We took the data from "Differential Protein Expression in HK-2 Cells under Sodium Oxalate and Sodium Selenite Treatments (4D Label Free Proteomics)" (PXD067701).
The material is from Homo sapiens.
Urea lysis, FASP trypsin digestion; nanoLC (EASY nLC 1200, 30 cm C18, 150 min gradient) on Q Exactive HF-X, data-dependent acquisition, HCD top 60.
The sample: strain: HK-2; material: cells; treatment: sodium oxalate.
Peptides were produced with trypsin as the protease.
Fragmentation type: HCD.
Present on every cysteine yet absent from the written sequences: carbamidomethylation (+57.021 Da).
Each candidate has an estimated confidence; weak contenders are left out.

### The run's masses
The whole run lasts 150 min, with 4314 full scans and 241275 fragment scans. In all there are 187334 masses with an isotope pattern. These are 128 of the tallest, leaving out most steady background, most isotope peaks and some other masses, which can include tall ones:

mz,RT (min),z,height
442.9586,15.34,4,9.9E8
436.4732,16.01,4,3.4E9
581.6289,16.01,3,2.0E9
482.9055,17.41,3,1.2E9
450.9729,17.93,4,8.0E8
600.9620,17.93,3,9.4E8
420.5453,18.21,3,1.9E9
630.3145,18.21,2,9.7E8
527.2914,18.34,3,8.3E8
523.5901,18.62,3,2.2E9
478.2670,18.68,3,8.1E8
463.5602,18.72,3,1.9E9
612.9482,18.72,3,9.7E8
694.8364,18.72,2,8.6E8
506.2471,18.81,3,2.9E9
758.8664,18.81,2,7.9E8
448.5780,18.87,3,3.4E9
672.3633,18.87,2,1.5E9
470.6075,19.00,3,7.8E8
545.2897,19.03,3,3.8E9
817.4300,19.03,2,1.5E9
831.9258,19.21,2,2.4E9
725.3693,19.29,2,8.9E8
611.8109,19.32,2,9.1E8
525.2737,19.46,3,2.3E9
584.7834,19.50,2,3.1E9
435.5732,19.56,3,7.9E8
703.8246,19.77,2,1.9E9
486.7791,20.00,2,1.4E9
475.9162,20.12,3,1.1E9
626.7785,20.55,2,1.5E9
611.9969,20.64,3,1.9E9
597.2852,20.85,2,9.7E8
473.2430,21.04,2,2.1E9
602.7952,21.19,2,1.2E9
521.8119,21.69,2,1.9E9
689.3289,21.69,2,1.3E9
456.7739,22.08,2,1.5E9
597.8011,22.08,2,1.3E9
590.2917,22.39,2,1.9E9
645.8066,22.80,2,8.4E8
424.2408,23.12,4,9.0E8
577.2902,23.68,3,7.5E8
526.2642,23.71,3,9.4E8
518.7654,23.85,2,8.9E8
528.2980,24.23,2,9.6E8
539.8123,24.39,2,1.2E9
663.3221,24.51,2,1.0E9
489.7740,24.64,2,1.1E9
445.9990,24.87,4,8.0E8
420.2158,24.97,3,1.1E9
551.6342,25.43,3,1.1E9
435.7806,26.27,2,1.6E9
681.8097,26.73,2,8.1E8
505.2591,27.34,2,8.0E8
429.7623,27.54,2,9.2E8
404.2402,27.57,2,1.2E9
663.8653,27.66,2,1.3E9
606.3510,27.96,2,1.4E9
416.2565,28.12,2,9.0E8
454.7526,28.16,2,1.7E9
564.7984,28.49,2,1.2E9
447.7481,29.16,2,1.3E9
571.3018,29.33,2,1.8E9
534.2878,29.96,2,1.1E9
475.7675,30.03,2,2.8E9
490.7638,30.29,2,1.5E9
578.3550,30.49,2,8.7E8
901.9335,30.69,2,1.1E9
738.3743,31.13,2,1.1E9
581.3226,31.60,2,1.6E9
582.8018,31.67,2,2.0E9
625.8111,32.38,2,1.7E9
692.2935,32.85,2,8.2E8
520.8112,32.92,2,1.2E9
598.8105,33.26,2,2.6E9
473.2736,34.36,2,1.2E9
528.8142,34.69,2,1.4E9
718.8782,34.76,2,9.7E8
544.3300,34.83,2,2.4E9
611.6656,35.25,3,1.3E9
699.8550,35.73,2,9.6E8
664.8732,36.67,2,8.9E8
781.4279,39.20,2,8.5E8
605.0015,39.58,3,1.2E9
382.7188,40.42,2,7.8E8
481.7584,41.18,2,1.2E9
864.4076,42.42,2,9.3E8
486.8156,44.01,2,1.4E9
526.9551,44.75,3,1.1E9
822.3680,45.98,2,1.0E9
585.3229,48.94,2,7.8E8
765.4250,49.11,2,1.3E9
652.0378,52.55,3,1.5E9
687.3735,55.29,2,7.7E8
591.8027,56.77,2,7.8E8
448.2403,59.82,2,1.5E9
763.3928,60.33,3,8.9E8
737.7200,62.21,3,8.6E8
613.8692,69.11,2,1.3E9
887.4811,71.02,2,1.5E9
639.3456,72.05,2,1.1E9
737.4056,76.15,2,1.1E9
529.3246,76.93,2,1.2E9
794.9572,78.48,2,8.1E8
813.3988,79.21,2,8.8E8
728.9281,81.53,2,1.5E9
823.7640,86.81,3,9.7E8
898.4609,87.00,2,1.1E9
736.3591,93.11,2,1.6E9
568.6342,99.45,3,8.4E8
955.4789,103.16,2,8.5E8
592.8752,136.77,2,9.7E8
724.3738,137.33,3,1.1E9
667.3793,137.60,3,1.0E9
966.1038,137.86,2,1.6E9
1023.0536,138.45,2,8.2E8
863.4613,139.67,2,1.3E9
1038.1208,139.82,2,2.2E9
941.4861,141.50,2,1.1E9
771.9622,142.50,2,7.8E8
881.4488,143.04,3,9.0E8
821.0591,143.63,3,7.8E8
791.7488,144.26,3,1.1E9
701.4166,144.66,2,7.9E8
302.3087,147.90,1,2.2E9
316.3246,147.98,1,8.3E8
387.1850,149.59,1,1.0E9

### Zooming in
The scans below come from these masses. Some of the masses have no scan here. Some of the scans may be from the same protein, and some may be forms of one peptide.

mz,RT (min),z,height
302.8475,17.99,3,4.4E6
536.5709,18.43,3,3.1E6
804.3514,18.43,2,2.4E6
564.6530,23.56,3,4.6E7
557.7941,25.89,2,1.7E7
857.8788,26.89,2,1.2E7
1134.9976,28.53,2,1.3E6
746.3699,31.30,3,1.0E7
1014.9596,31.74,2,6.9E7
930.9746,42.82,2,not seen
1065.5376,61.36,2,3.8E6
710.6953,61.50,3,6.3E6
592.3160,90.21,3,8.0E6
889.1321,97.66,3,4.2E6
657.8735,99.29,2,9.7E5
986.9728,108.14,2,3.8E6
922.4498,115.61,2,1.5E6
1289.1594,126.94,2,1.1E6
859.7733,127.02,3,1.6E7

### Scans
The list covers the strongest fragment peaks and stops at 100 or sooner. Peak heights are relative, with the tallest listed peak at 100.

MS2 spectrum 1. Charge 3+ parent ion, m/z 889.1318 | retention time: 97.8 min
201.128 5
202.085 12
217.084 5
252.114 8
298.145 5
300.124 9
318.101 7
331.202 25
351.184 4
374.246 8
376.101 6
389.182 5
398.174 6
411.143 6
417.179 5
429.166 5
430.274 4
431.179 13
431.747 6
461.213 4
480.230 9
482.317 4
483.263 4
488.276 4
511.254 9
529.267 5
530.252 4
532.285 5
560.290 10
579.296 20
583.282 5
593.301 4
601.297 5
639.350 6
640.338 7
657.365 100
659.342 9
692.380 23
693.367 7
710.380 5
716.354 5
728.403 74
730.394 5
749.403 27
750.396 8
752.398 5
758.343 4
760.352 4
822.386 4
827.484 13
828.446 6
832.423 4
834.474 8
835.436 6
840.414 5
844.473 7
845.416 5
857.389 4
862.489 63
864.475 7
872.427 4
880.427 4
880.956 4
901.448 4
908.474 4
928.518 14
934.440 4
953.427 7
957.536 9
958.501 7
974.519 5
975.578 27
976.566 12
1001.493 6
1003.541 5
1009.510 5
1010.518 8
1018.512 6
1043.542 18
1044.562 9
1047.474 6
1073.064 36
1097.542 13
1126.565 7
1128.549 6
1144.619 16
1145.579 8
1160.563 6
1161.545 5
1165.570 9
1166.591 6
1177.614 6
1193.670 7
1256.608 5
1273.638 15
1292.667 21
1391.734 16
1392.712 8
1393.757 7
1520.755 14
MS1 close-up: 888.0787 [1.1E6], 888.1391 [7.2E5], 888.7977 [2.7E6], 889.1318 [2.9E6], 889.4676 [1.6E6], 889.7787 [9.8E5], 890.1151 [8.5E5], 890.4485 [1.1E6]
Sequence: none found

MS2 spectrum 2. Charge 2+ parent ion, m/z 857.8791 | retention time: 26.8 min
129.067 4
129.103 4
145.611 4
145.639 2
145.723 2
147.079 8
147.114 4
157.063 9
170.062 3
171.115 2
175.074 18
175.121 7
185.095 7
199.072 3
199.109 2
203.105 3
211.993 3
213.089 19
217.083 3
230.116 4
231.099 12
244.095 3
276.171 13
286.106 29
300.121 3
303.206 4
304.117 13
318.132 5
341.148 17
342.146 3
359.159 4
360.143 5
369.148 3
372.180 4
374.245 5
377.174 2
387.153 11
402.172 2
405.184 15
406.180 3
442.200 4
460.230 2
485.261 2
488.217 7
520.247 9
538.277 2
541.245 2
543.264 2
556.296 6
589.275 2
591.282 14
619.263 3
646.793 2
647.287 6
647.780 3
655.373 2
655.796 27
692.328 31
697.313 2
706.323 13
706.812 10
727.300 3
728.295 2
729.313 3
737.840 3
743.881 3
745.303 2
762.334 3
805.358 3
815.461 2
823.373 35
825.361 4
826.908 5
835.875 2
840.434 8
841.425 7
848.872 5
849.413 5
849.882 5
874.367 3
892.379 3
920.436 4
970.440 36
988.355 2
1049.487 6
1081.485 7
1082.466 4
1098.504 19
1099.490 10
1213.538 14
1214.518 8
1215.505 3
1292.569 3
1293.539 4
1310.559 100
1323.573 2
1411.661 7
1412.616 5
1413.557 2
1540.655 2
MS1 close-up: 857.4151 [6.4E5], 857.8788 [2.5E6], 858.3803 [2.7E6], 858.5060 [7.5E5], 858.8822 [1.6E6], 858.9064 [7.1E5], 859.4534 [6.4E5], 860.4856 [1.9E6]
Sequence: SSETPDQFMTADETR (99%)
Peak assignments:
- 147.08: a2
- 157.06: b2-H2O
- 171.12: int TP-CO
- 175.07: b2
- 175.12: y1
- 185.10: int PD-CO
- 199.07: int SE-H2O
- 199.11: int TP
- 203.11: int ET-CO
- 213.09: int PD
- 217.08: int SE
- 231.10: int ET
- 244.10: int DQ
- 276.17: y2
- 286.11: b3-H2O
- 300.12: int SET-H2O
- 304.12: b3
- 318.13: int SET
- 341.15: int PDQ
- 387.15: b4-H2O
- 442.20: int TPDQ
- 488.22: int PDQF
- 520.25: y4
- 541.25: y9-NH3(2+)
- 591.28: y5
- 619.26: int PDQFM
- 646.79: y11-H2O(2+)
- 647.29: y11-NH3(2+)
- 655.80: y11(2+)
- 692.33: y6
- 697.31: y12-H2O(2+)
- 706.32: y12(2+)
- 727.30: b7-H2O
- 745.30: b7
- 762.33: y13-NH3(2+)
- 805.36: y7-H2O
- 823.37: y7
- 848.87: parent-H2O(2+)
- 874.37: b8-H2O
- 892.38: b8
- 970.44: y8
- 1081.49: y9-NH3
- 1098.50: y9
- 1213.54: y10
- 1292.57: y11-H2O

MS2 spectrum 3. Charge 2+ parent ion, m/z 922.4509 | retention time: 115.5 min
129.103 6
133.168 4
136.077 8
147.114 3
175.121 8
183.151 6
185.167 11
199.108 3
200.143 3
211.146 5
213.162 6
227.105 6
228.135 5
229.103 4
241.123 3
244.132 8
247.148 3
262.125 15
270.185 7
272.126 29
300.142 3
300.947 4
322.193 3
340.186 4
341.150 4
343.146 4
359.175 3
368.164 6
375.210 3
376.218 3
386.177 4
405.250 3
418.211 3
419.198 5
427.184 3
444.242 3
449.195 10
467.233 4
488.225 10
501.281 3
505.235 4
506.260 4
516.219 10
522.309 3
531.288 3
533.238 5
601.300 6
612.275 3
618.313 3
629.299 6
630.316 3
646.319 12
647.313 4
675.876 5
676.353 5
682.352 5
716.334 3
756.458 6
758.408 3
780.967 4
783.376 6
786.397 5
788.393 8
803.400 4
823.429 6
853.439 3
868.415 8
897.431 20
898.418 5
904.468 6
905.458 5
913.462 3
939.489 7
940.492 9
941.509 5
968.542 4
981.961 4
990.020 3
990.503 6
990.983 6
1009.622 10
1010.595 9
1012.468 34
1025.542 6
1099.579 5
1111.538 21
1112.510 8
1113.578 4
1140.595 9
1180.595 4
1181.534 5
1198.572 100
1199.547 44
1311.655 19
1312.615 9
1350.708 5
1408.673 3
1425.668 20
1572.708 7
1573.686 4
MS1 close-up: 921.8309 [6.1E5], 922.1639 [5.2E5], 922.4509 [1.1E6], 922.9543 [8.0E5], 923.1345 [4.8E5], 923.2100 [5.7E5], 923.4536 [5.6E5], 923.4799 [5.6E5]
Sequence: DGVFNISVDNTCSLFR (99%)
Peak assignments:
- 175.12: y1
- 200.14: int NI-CO
- 228.14: int NI
- 244.13: a3
- 247.15: int VF
- 272.13: b3
- 322.19: y2
- 418.21: int GVFN
- 419.20: b4
- 516.22: b5-NH3
- 522.31: y4
- 533.24: b5
- 629.30: b6-NH3
- 646.32: b6
- 647.31: y11-H2O(2+)
- 682.35: y5
- 716.33: b7-NH3
- 783.38: y6
- 897.43: y7
- 1012.47: y8
- 1111.54: y9
- 1181.53: y10-NH3
- 1198.57: y10
- 1311.66: y11
- 1408.67: y12-NH3
- 1425.67: y12

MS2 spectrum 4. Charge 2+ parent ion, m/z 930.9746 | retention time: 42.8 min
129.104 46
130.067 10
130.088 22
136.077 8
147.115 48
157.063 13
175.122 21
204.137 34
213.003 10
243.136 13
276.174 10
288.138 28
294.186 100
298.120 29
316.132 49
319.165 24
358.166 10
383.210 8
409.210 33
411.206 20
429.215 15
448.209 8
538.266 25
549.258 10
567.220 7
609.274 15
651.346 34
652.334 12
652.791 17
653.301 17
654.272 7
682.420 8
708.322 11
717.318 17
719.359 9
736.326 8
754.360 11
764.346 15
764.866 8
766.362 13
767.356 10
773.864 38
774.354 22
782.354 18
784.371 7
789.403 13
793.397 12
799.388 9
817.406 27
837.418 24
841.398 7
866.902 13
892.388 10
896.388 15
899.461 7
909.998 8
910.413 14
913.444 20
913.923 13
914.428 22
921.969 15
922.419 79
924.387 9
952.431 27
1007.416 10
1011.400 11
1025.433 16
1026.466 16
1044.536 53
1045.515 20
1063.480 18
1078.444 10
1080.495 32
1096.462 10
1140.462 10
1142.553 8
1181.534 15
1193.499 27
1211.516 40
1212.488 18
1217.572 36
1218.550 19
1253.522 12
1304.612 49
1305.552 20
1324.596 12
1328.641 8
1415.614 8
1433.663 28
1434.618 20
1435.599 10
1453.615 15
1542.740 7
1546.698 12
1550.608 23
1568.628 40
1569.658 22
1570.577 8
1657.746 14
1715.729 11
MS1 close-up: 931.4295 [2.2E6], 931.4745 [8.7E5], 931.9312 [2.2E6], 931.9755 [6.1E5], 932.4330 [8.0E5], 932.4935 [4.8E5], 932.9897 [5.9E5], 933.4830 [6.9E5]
Sequence: LYGAQFHPEVGLTEN[Deamidated]GK (99%)
Peak assignments:
- 129.10: y1-H2O
- 130.09: y1-NH3
- 136.08: imm. Y
- 147.12: y1
- 204.14: y2
- 319.17: y3
- 448.21: y4
- 549.26: y5
- 719.36: y7
- 784.37: y15-NH3(2+)
- 799.39: b7-H2O
- 817.41: b7
- 921.97: parent-H2O(2+)
- 1026.47: b9-NH3
- 1044.54: y10
- 1328.64: y12

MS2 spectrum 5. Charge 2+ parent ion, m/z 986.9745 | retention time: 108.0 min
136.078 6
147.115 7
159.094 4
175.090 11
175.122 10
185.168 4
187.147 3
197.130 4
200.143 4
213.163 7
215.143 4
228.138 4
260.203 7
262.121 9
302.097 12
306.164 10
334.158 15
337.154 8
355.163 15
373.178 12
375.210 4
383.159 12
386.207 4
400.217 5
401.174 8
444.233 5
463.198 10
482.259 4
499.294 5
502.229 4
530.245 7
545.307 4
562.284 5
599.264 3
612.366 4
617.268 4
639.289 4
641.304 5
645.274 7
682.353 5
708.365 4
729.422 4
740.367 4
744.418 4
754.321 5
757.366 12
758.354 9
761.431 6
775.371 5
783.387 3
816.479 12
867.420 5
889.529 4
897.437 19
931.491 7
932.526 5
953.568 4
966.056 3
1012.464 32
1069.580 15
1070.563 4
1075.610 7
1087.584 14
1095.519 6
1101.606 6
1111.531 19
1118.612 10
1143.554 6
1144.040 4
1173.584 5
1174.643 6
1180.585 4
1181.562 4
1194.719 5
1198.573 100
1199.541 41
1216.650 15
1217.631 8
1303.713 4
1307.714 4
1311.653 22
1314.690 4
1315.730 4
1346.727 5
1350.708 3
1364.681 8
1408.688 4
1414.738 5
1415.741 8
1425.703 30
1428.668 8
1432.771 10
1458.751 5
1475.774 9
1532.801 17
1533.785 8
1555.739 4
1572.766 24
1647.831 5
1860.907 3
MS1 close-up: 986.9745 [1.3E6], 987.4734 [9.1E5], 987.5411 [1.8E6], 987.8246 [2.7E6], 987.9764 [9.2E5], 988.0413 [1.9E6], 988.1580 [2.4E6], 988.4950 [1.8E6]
Compared with scan 3, this peptide measures about 129.05 Da heavier. Shared peaks include scan 3's y1, y5, y6, y7, y8, y9, y10 and y11. Shifted by that mass: scan 3's b3 to 401.17 (b4 here), b6 to 775.37 (b7 here).
Sequence: EDGVFNISVDNTCSLFR (99%)
Peak assignments:
- 175.12: y1
- 302.10: b3
- 373.18: a4
- 375.21: int FNI
- 383.16: b4-H2O
- 401.17: b4
- 682.35: y5
- 757.37: b7-H2O
- 758.35: b7-NH3
- 775.37: b7
- 783.39: y6
- 897.44: y7
- 1012.46: y8
- 1111.53: y9
- 1181.56: y10-NH3
- 1198.57: y10
- 1311.65: y11
- 1408.69: y12-NH3
- 1425.70: y12
- 1555.74: y13-NH3
- 1572.77: y13

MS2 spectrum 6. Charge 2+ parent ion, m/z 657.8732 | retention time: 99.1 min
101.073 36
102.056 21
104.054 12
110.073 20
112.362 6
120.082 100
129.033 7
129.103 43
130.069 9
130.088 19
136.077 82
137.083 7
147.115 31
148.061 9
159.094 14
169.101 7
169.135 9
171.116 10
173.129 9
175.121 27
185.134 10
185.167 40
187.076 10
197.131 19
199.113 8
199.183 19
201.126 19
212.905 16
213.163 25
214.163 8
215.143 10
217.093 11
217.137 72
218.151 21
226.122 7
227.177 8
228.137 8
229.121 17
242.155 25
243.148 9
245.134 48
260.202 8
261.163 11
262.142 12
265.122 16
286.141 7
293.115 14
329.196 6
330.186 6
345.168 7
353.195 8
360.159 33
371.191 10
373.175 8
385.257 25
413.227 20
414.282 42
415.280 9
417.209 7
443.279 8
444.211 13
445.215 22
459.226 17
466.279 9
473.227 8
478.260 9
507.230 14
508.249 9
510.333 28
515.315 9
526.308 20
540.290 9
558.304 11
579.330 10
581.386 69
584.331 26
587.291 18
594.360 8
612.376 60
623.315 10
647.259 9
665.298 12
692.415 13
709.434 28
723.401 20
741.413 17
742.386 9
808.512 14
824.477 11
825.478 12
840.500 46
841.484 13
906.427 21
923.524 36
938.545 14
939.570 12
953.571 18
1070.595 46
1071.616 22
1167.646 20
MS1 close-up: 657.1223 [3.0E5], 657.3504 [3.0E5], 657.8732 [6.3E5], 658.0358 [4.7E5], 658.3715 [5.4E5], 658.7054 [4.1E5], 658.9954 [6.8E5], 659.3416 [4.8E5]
Sequence: FPFDVQPVPLR (99%)
Peak assignments:
- 101.07: imm. Q
- 120.08: imm. F
- 175.12: y1
- 217.14: a2
- 360.16: int PFD
- 385.26: y3
- 459.23: int PFDV
- 507.23: b4
- 581.39: y5
- 584.33: y10(2+)
- 692.42: y6-NH3
- 709.43: y6
- 808.51: y7
- 923.52: y8
- 1070.60: y9
- 1167.65: y10

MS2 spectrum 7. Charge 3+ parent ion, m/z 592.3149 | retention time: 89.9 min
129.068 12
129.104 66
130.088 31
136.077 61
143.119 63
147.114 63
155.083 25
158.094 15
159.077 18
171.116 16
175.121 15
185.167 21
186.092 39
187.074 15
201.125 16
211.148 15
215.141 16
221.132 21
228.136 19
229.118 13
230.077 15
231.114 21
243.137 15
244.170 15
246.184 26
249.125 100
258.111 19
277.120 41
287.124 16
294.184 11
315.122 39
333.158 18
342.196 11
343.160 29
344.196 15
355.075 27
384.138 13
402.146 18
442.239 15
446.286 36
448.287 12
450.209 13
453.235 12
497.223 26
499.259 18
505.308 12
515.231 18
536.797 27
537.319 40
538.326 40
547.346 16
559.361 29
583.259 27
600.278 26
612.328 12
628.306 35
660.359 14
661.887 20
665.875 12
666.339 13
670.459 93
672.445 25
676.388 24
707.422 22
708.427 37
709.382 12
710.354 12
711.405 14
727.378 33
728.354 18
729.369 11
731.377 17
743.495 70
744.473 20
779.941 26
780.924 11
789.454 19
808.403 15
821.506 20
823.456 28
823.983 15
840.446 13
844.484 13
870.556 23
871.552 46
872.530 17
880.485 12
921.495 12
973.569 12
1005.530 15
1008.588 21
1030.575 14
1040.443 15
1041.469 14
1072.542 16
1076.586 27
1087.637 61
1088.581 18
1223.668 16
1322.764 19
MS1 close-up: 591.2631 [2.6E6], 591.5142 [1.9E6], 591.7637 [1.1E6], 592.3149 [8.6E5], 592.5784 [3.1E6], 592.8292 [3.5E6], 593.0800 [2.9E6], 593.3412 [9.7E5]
Sequence: QLLQEEVGAVGVETM[Oxidation]R (50%); something unlisted (50%)
Peak assignments:
- 158.09: y1-NH3
- 175.12: y1
- 612.33: b5
- 840.45: b7
- 1223.67: b12

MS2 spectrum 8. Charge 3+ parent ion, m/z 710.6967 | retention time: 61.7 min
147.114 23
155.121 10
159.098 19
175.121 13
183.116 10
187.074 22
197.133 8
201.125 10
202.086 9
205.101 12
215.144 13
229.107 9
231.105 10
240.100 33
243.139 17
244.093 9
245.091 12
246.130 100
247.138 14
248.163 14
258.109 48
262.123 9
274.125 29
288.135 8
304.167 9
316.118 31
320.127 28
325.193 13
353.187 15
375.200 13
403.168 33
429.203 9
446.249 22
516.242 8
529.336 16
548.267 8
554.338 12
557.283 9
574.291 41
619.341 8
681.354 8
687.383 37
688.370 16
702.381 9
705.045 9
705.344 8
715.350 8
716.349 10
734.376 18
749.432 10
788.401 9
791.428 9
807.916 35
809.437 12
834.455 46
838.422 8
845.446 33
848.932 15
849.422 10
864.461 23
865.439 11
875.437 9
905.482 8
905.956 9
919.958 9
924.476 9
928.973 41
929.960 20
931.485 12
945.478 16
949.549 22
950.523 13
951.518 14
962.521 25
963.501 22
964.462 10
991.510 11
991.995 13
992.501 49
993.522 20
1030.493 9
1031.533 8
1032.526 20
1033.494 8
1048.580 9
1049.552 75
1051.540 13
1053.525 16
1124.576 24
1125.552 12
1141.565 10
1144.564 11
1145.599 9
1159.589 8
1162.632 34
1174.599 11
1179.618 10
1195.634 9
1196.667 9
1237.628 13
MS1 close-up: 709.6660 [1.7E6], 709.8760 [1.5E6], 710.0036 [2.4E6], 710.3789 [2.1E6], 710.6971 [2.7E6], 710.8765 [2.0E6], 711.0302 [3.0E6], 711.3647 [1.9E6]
Sequence: CLELFTELAEDKENYKK (99%)
Peak assignments:
- 147.11: y1
- 246.13: a2
- 274.13: b2
- 316.12: int AED
- 403.17: b3
- 429.20: int LAED
- 516.24: b4
- 681.35: y5
- 716.35: b12-H2O(2+)
- 734.38: y12(2+)
- 791.43: y6-H2O
- 807.92: y13(2+)
- 809.44: y6
- 864.46: y14(2+)
- 919.96: y15-H2O(2+)
- 924.48: y7
- 928.97: y15(2+)
- 1053.53: y8
- 1124.58: y9
- 1237.63: y10

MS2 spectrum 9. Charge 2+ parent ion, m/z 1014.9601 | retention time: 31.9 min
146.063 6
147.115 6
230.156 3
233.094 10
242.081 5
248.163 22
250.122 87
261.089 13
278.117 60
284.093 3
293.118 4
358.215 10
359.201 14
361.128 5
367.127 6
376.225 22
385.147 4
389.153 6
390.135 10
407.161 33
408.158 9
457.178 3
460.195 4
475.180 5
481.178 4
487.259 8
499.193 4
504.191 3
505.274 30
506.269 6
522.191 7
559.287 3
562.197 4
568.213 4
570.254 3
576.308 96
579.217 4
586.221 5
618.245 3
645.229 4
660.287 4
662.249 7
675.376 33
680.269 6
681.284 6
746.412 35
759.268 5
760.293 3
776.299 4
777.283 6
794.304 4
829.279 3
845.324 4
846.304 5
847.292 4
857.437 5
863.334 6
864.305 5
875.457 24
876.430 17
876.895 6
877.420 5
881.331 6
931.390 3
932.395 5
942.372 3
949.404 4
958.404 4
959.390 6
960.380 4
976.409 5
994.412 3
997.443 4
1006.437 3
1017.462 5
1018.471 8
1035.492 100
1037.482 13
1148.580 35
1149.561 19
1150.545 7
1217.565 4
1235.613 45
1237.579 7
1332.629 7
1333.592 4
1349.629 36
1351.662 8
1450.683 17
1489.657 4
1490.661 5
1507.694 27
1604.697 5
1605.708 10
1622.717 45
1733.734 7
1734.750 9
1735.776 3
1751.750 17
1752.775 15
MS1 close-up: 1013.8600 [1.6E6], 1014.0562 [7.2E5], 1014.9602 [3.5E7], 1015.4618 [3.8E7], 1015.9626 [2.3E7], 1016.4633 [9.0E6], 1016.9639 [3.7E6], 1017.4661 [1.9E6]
Sequence: no peptide assigned

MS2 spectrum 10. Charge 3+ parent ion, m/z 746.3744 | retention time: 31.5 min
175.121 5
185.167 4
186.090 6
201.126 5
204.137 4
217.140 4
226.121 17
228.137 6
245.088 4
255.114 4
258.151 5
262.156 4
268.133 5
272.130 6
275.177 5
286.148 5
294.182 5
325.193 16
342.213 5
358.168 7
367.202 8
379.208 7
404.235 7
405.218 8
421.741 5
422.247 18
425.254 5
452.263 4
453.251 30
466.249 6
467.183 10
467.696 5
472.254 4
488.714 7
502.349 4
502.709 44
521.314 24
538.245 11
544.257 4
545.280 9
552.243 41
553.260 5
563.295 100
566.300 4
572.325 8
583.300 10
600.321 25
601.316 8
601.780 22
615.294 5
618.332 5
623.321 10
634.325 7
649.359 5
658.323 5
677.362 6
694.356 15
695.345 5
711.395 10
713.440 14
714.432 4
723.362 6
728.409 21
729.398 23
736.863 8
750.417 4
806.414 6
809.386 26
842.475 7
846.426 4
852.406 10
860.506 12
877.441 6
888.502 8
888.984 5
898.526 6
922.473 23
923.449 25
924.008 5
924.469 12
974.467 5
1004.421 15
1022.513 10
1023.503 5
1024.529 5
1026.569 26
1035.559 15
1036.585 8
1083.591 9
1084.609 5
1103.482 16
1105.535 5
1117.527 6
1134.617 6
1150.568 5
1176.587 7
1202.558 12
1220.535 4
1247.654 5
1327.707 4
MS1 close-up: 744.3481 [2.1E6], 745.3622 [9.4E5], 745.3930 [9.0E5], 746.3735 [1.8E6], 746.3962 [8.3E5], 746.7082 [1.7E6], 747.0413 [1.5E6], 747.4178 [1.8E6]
Sequence: DGHHHYEGAVVILDAGAQYGK (99%)
Peak assignments:
- 204.14: y2
- 228.14: int GAV
- 367.20: y3
- 502.71: b9(2+)
- 552.24: b10(2+)
- 566.30: y5
- 601.78: b11(2+)
- 623.32: y6
- 658.32: b12(2+)
- 694.36: y7
- 809.39: y8
- 922.47: y9
- 1035.56: y10
- 1103.48: b10
- 1202.56: b11

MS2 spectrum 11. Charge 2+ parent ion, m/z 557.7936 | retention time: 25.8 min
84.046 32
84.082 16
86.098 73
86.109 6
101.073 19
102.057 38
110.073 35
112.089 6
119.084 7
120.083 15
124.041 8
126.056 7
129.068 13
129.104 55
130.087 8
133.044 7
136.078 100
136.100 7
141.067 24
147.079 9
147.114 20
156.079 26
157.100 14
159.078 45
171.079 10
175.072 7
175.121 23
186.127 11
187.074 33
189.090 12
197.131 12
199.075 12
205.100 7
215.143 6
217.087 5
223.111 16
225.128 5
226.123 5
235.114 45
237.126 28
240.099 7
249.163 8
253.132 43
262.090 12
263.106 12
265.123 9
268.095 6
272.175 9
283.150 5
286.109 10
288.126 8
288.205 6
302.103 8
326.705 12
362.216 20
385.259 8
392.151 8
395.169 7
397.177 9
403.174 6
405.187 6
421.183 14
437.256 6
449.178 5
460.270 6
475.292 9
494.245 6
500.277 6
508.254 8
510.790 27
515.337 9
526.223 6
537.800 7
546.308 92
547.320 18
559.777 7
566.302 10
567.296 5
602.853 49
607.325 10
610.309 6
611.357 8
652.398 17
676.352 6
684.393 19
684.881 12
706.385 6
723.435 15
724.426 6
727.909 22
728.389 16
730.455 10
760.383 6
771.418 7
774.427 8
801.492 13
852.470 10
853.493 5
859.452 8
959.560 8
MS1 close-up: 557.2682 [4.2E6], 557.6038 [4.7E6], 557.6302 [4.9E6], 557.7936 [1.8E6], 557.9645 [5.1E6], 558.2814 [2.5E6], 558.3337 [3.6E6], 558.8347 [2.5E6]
Sequence: DFEAHNILR (90%)
Peak assignments:
- 84.05: imm. E-H2O
- 86.10: imm. L/I
- 102.06: imm. E
- 110.07: imm. H
- 112.09: imm. R-NH3
- 120.08: imm. F
- 175.12: y1
- 235.11: a2
- 263.11: b2
- 288.21: y2
- 326.71: y5(2+)
- 362.22: y6(2+)
- 392.15: b3
- 405.19: b7-H2O(2+)
- 500.28: y8(2+)
- 515.34: y4
- 652.40: y5
- 723.44: y6
- 852.47: y7

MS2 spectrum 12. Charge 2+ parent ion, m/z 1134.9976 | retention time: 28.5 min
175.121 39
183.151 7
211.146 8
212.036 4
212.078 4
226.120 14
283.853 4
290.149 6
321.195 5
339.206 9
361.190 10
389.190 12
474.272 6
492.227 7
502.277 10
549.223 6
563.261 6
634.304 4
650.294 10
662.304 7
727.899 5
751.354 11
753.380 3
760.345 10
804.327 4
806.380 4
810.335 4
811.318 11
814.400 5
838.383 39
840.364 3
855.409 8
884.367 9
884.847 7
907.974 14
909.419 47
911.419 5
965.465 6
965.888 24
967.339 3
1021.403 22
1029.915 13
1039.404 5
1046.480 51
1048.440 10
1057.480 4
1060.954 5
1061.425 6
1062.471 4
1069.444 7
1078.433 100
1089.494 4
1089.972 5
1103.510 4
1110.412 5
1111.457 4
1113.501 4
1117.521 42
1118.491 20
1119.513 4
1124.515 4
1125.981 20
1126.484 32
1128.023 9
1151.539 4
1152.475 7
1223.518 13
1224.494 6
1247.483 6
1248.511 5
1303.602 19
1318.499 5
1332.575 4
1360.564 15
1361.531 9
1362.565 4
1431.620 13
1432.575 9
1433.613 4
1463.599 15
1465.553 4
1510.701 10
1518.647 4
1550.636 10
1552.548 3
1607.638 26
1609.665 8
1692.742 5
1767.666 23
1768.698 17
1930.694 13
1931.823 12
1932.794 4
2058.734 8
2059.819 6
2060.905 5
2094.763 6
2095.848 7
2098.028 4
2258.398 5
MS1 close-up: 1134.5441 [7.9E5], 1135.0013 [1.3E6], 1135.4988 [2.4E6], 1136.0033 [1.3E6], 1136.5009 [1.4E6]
Sequence: IPQYCGSCWAHASTSAMADR (99%)
Peak assignments:
- 175.12: y1
- 183.15: a2
- 211.15: b2
- 226.12: int PQ
- 290.15: y2
- 321.20: b3-H2O
- 339.21: b3
- 361.19: y3
- 492.23: y4
- 502.28: b4
- 563.26: y5
- 634.30: a5
- 650.29: y6
- 662.30: b5
- 751.35: y7
- 804.33: y15(2+)
- 810.34: b14(2+)
- 838.38: y8
- 884.37: y16(2+)
- 909.42: y9
- 965.89: y17(2+)
- 1021.40: y18-NH3(2+)
- 1029.92: y18(2+)
- 1039.40: b19-NH3(2+)
- 1046.48: y10
- 1069.44: y19-H2O(2+)
- 1078.43: y19(2+)
- 1117.52: y11
- 1125.98: parent-H2O(2+)
- 1126.48: parent-NH3(2+)
- 1152.48: b9
- 1223.52: b10
- 1303.60: y12
- 1332.58: a11
- 1360.56: b11
- 1431.62: b12
- 1463.60: y13
- 1518.65: b13
- 1550.64: y14
- 1607.64: y15
- 1767.67: y16

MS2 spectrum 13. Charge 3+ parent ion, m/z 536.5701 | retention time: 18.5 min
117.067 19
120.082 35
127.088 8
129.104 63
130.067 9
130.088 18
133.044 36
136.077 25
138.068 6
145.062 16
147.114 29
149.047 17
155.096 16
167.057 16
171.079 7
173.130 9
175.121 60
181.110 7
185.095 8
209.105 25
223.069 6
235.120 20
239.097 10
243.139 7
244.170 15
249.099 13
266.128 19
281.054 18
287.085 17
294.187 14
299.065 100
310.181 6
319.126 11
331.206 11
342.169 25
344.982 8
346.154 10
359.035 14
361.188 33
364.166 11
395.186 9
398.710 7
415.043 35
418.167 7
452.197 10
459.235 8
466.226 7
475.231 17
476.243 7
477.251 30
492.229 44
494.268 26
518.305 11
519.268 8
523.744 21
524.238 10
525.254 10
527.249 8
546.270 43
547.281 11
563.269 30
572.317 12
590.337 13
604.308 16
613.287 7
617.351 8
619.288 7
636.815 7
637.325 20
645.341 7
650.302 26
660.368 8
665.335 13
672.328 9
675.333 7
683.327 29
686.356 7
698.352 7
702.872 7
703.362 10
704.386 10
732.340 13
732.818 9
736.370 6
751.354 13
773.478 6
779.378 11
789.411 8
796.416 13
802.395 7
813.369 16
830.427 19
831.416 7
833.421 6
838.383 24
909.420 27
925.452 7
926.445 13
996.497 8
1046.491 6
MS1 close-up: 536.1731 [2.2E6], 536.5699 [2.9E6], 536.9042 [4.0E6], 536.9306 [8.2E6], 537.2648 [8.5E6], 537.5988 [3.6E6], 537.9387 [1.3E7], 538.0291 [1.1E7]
Against scan 12, this peptide measures about 661.29 Da lighter. Recurring here: that scan's y3, y4, y5, y6, y7, y8, y9 and y10.
Sequence: GSCWAHASTSAMADR (99%)
Peak assignments:
- 117.07: a2
- 133.04: imm. C(cam)
- 145.06: b2
- 175.12: y1
- 287.09: b3-H2O
- 361.19: y3
- 395.19: int WAH
- 466.23: int WAHA
- 492.23: y4
- 523.74: y10(2+)
- 563.27: y5
- 650.30: y6
- 751.35: y7
- 838.38: y8
- 909.42: y9
- 1046.49: y10

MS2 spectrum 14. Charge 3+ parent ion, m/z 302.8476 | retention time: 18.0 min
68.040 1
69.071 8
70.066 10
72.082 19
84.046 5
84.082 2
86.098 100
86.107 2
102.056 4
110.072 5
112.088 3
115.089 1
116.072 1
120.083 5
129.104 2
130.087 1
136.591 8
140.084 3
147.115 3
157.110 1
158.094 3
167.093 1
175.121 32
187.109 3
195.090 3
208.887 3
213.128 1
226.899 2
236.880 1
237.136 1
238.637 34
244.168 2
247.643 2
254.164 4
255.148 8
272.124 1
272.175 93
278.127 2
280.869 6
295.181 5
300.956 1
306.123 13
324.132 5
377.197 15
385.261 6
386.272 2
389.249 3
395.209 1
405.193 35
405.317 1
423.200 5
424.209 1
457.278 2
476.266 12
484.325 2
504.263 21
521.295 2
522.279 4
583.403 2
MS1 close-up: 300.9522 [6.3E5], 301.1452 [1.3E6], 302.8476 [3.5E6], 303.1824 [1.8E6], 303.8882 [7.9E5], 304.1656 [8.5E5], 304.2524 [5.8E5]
Sequence: EGHVVIPR (99%)
Peak assignments:
- 70.07: imm. P
- 72.08: imm. V
- 84.05: imm. E-H2O
- 86.10: imm. L/I
- 102.06: a1
- 110.07: imm. H
- 112.09: imm. R-NH3
- 136.59: y2(2+)
- 157.11: y1-H2O
- 158.09: y1-NH3
- 167.09: int GH-CO
- 175.12: y1
- 195.09: int GH
- 237.14: int HV
- 254.16: y2-H2O
- 255.15: y2-NH3
- 272.18: y2
- 306.12: b3-H2O
- 324.13: b3
- 385.26: y3
- 389.25: y7(2+)
- 395.21: a4
- 405.19: b4-H2O
- 423.20: b4
- 484.33: y4
- 504.26: b5-H2O
- 522.28: b5
- 583.40: y5

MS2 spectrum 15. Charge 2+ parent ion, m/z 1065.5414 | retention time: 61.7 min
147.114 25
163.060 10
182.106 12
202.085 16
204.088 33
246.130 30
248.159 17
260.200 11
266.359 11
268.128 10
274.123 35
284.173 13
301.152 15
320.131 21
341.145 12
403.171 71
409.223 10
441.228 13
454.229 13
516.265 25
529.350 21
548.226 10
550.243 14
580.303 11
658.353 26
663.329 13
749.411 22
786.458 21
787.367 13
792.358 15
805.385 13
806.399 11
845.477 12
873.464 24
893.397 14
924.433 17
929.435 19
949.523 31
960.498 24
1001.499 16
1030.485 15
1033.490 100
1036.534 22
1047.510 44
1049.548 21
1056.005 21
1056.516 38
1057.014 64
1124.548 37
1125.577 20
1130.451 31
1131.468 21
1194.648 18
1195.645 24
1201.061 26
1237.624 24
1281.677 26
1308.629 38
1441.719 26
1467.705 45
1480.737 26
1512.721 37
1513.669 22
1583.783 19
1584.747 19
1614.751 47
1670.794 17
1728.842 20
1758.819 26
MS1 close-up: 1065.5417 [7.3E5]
The same neutral mass as scan 8, at another charge and at about the same time. Shared peaks include scan 8's b2, b3, y1 and y10.
Sequence: CLELFTELAEDKENYKK (90%)
Peak assignments:
- 147.11: y1
- 246.13: a2
- 274.12: b2
- 403.17: b3
- 663.33: b5
- 893.40: b7
- 1056.52: parent-H2O(2+)
- 1057.01: parent-NH3(2+)
- 1124.55: y9
- 1237.62: y10
- 1467.71: y12
Probably mixed in: SNVASSAACSSASSLGLGLAYR (2+), giving b3 301.15, y12 1194.65, y13 1281.68, y16 1583.78

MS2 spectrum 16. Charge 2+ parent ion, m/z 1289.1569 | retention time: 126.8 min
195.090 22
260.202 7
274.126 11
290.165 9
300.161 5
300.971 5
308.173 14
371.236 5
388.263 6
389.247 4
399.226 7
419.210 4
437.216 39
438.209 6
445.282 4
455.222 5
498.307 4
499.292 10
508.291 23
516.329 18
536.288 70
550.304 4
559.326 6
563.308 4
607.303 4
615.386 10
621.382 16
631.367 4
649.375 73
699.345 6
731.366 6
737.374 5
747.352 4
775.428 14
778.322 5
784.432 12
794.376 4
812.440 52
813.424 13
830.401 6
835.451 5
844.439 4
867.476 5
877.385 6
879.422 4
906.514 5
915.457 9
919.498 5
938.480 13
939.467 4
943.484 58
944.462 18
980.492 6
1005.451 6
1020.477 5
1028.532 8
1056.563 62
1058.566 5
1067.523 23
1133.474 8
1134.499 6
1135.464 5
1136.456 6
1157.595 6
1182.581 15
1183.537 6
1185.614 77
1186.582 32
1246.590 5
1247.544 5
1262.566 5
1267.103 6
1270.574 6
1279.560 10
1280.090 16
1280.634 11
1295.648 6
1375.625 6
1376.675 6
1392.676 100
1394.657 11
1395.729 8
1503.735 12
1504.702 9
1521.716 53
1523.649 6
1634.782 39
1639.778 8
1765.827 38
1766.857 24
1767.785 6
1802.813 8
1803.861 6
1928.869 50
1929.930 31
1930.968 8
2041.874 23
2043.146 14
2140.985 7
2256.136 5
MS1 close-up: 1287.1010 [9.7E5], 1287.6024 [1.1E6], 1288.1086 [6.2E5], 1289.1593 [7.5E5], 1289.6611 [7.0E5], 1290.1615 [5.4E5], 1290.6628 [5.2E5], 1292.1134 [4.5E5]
Sequence: HGLEVIYMIEPIDEYCVQQLK (99%)
Peak assignments:
- 195.09: b2
- 260.20: y2
- 290.17: b3-H2O
- 308.17: b3
- 371.24: y3-NH3
- 388.26: y3
- 399.23: int GLEV
- 419.21: b4-H2O
- 437.22: b4
- 498.31: y4-H2O
- 499.29: y4-NH3
- 508.29: a5
- 536.29: b5
- 615.39: y5
- 631.37: b6-H2O
- 649.38: b6
- 775.43: y6
- 812.44: b7
- 938.48: y7
- 943.48: b8
- 1056.56: b9
- 1067.52: y8
- 1185.61: b10
- 1280.63: parent-NH3(2+)
- 1295.65: y10
- 1392.68: y11
- 1395.73: b12
- 1503.74: y12-H2O
- 1504.70: y12-NH3
- 1521.72: y12
- 1634.78: y13
- 1639.78: b14
- 1765.83: y14

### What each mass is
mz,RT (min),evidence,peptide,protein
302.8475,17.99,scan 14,EGHVVIPR,CD44
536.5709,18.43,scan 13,GSCWAHASTSAMADR,CTSZ
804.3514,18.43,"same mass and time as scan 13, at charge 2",GSCWAHASTSAMADR,CTSZ
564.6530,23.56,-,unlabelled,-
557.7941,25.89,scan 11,DFEAHNILR,GMPS
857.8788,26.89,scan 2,SSETPDQFMTADETR,CD44
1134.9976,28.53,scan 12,IPQYCGSCWAHASTSAMADR,CTSZ
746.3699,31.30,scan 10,DGHHHYEGAVVILDAGAQYGK,GMPS
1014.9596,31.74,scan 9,unlabelled,-
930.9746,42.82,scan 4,LYGAQFHPEVGLTEN[Deamidated]GK,GMPS
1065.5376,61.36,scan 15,CLELFTELAEDKENYKK,HSP90AA1
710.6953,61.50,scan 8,CLELFTELAEDKENYKK,HSP90AA1
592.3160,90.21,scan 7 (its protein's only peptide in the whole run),QLLQEEVGAVGVETM[Oxidation]R (uncertain),"LDHD, if the peptide is right (rests on one peptide)"
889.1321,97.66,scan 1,unlabelled,-
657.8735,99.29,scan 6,FPFDVQPVPLR,AIDA
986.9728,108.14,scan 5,EDGVFNISVDNTCSLFR,GMPS
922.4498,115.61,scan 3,DGVFNISVDNTCSLFR,GMPS
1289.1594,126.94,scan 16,HGLEVIYMIEPIDEYCVQQLK,HSP90AA1
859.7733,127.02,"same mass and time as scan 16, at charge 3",HGLEVIYMIEPIDEYCVQQLK,HSP90AA1

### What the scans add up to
- Scans 2 and 14: 2 peptides of CD44 antigen (CD44, P16070). These scans cover residues 83-90 and 717-731 of its 742 residues.
- Scans 3, 4, 5, 10 and 11: 5 peptides of GMP synthase [glutamine-hydrolyzing] (GMPS, P49915). These scans cover residues 19-39, 125-141, 184-200 and 592-600 of its 693 residues.
- Scans 8, 15 and 16: 2 peptides of Heat shock protein HSP 90-alpha (HSP90AA1, P07900). These scans cover residues 420-436 and 514-534 of its 732 residues.
- Scans 12 and 13: 2 peptides of Cathepsin Z (CTSZ, Q9UBR2). These scans cover residues 85-104 of its 303 residues.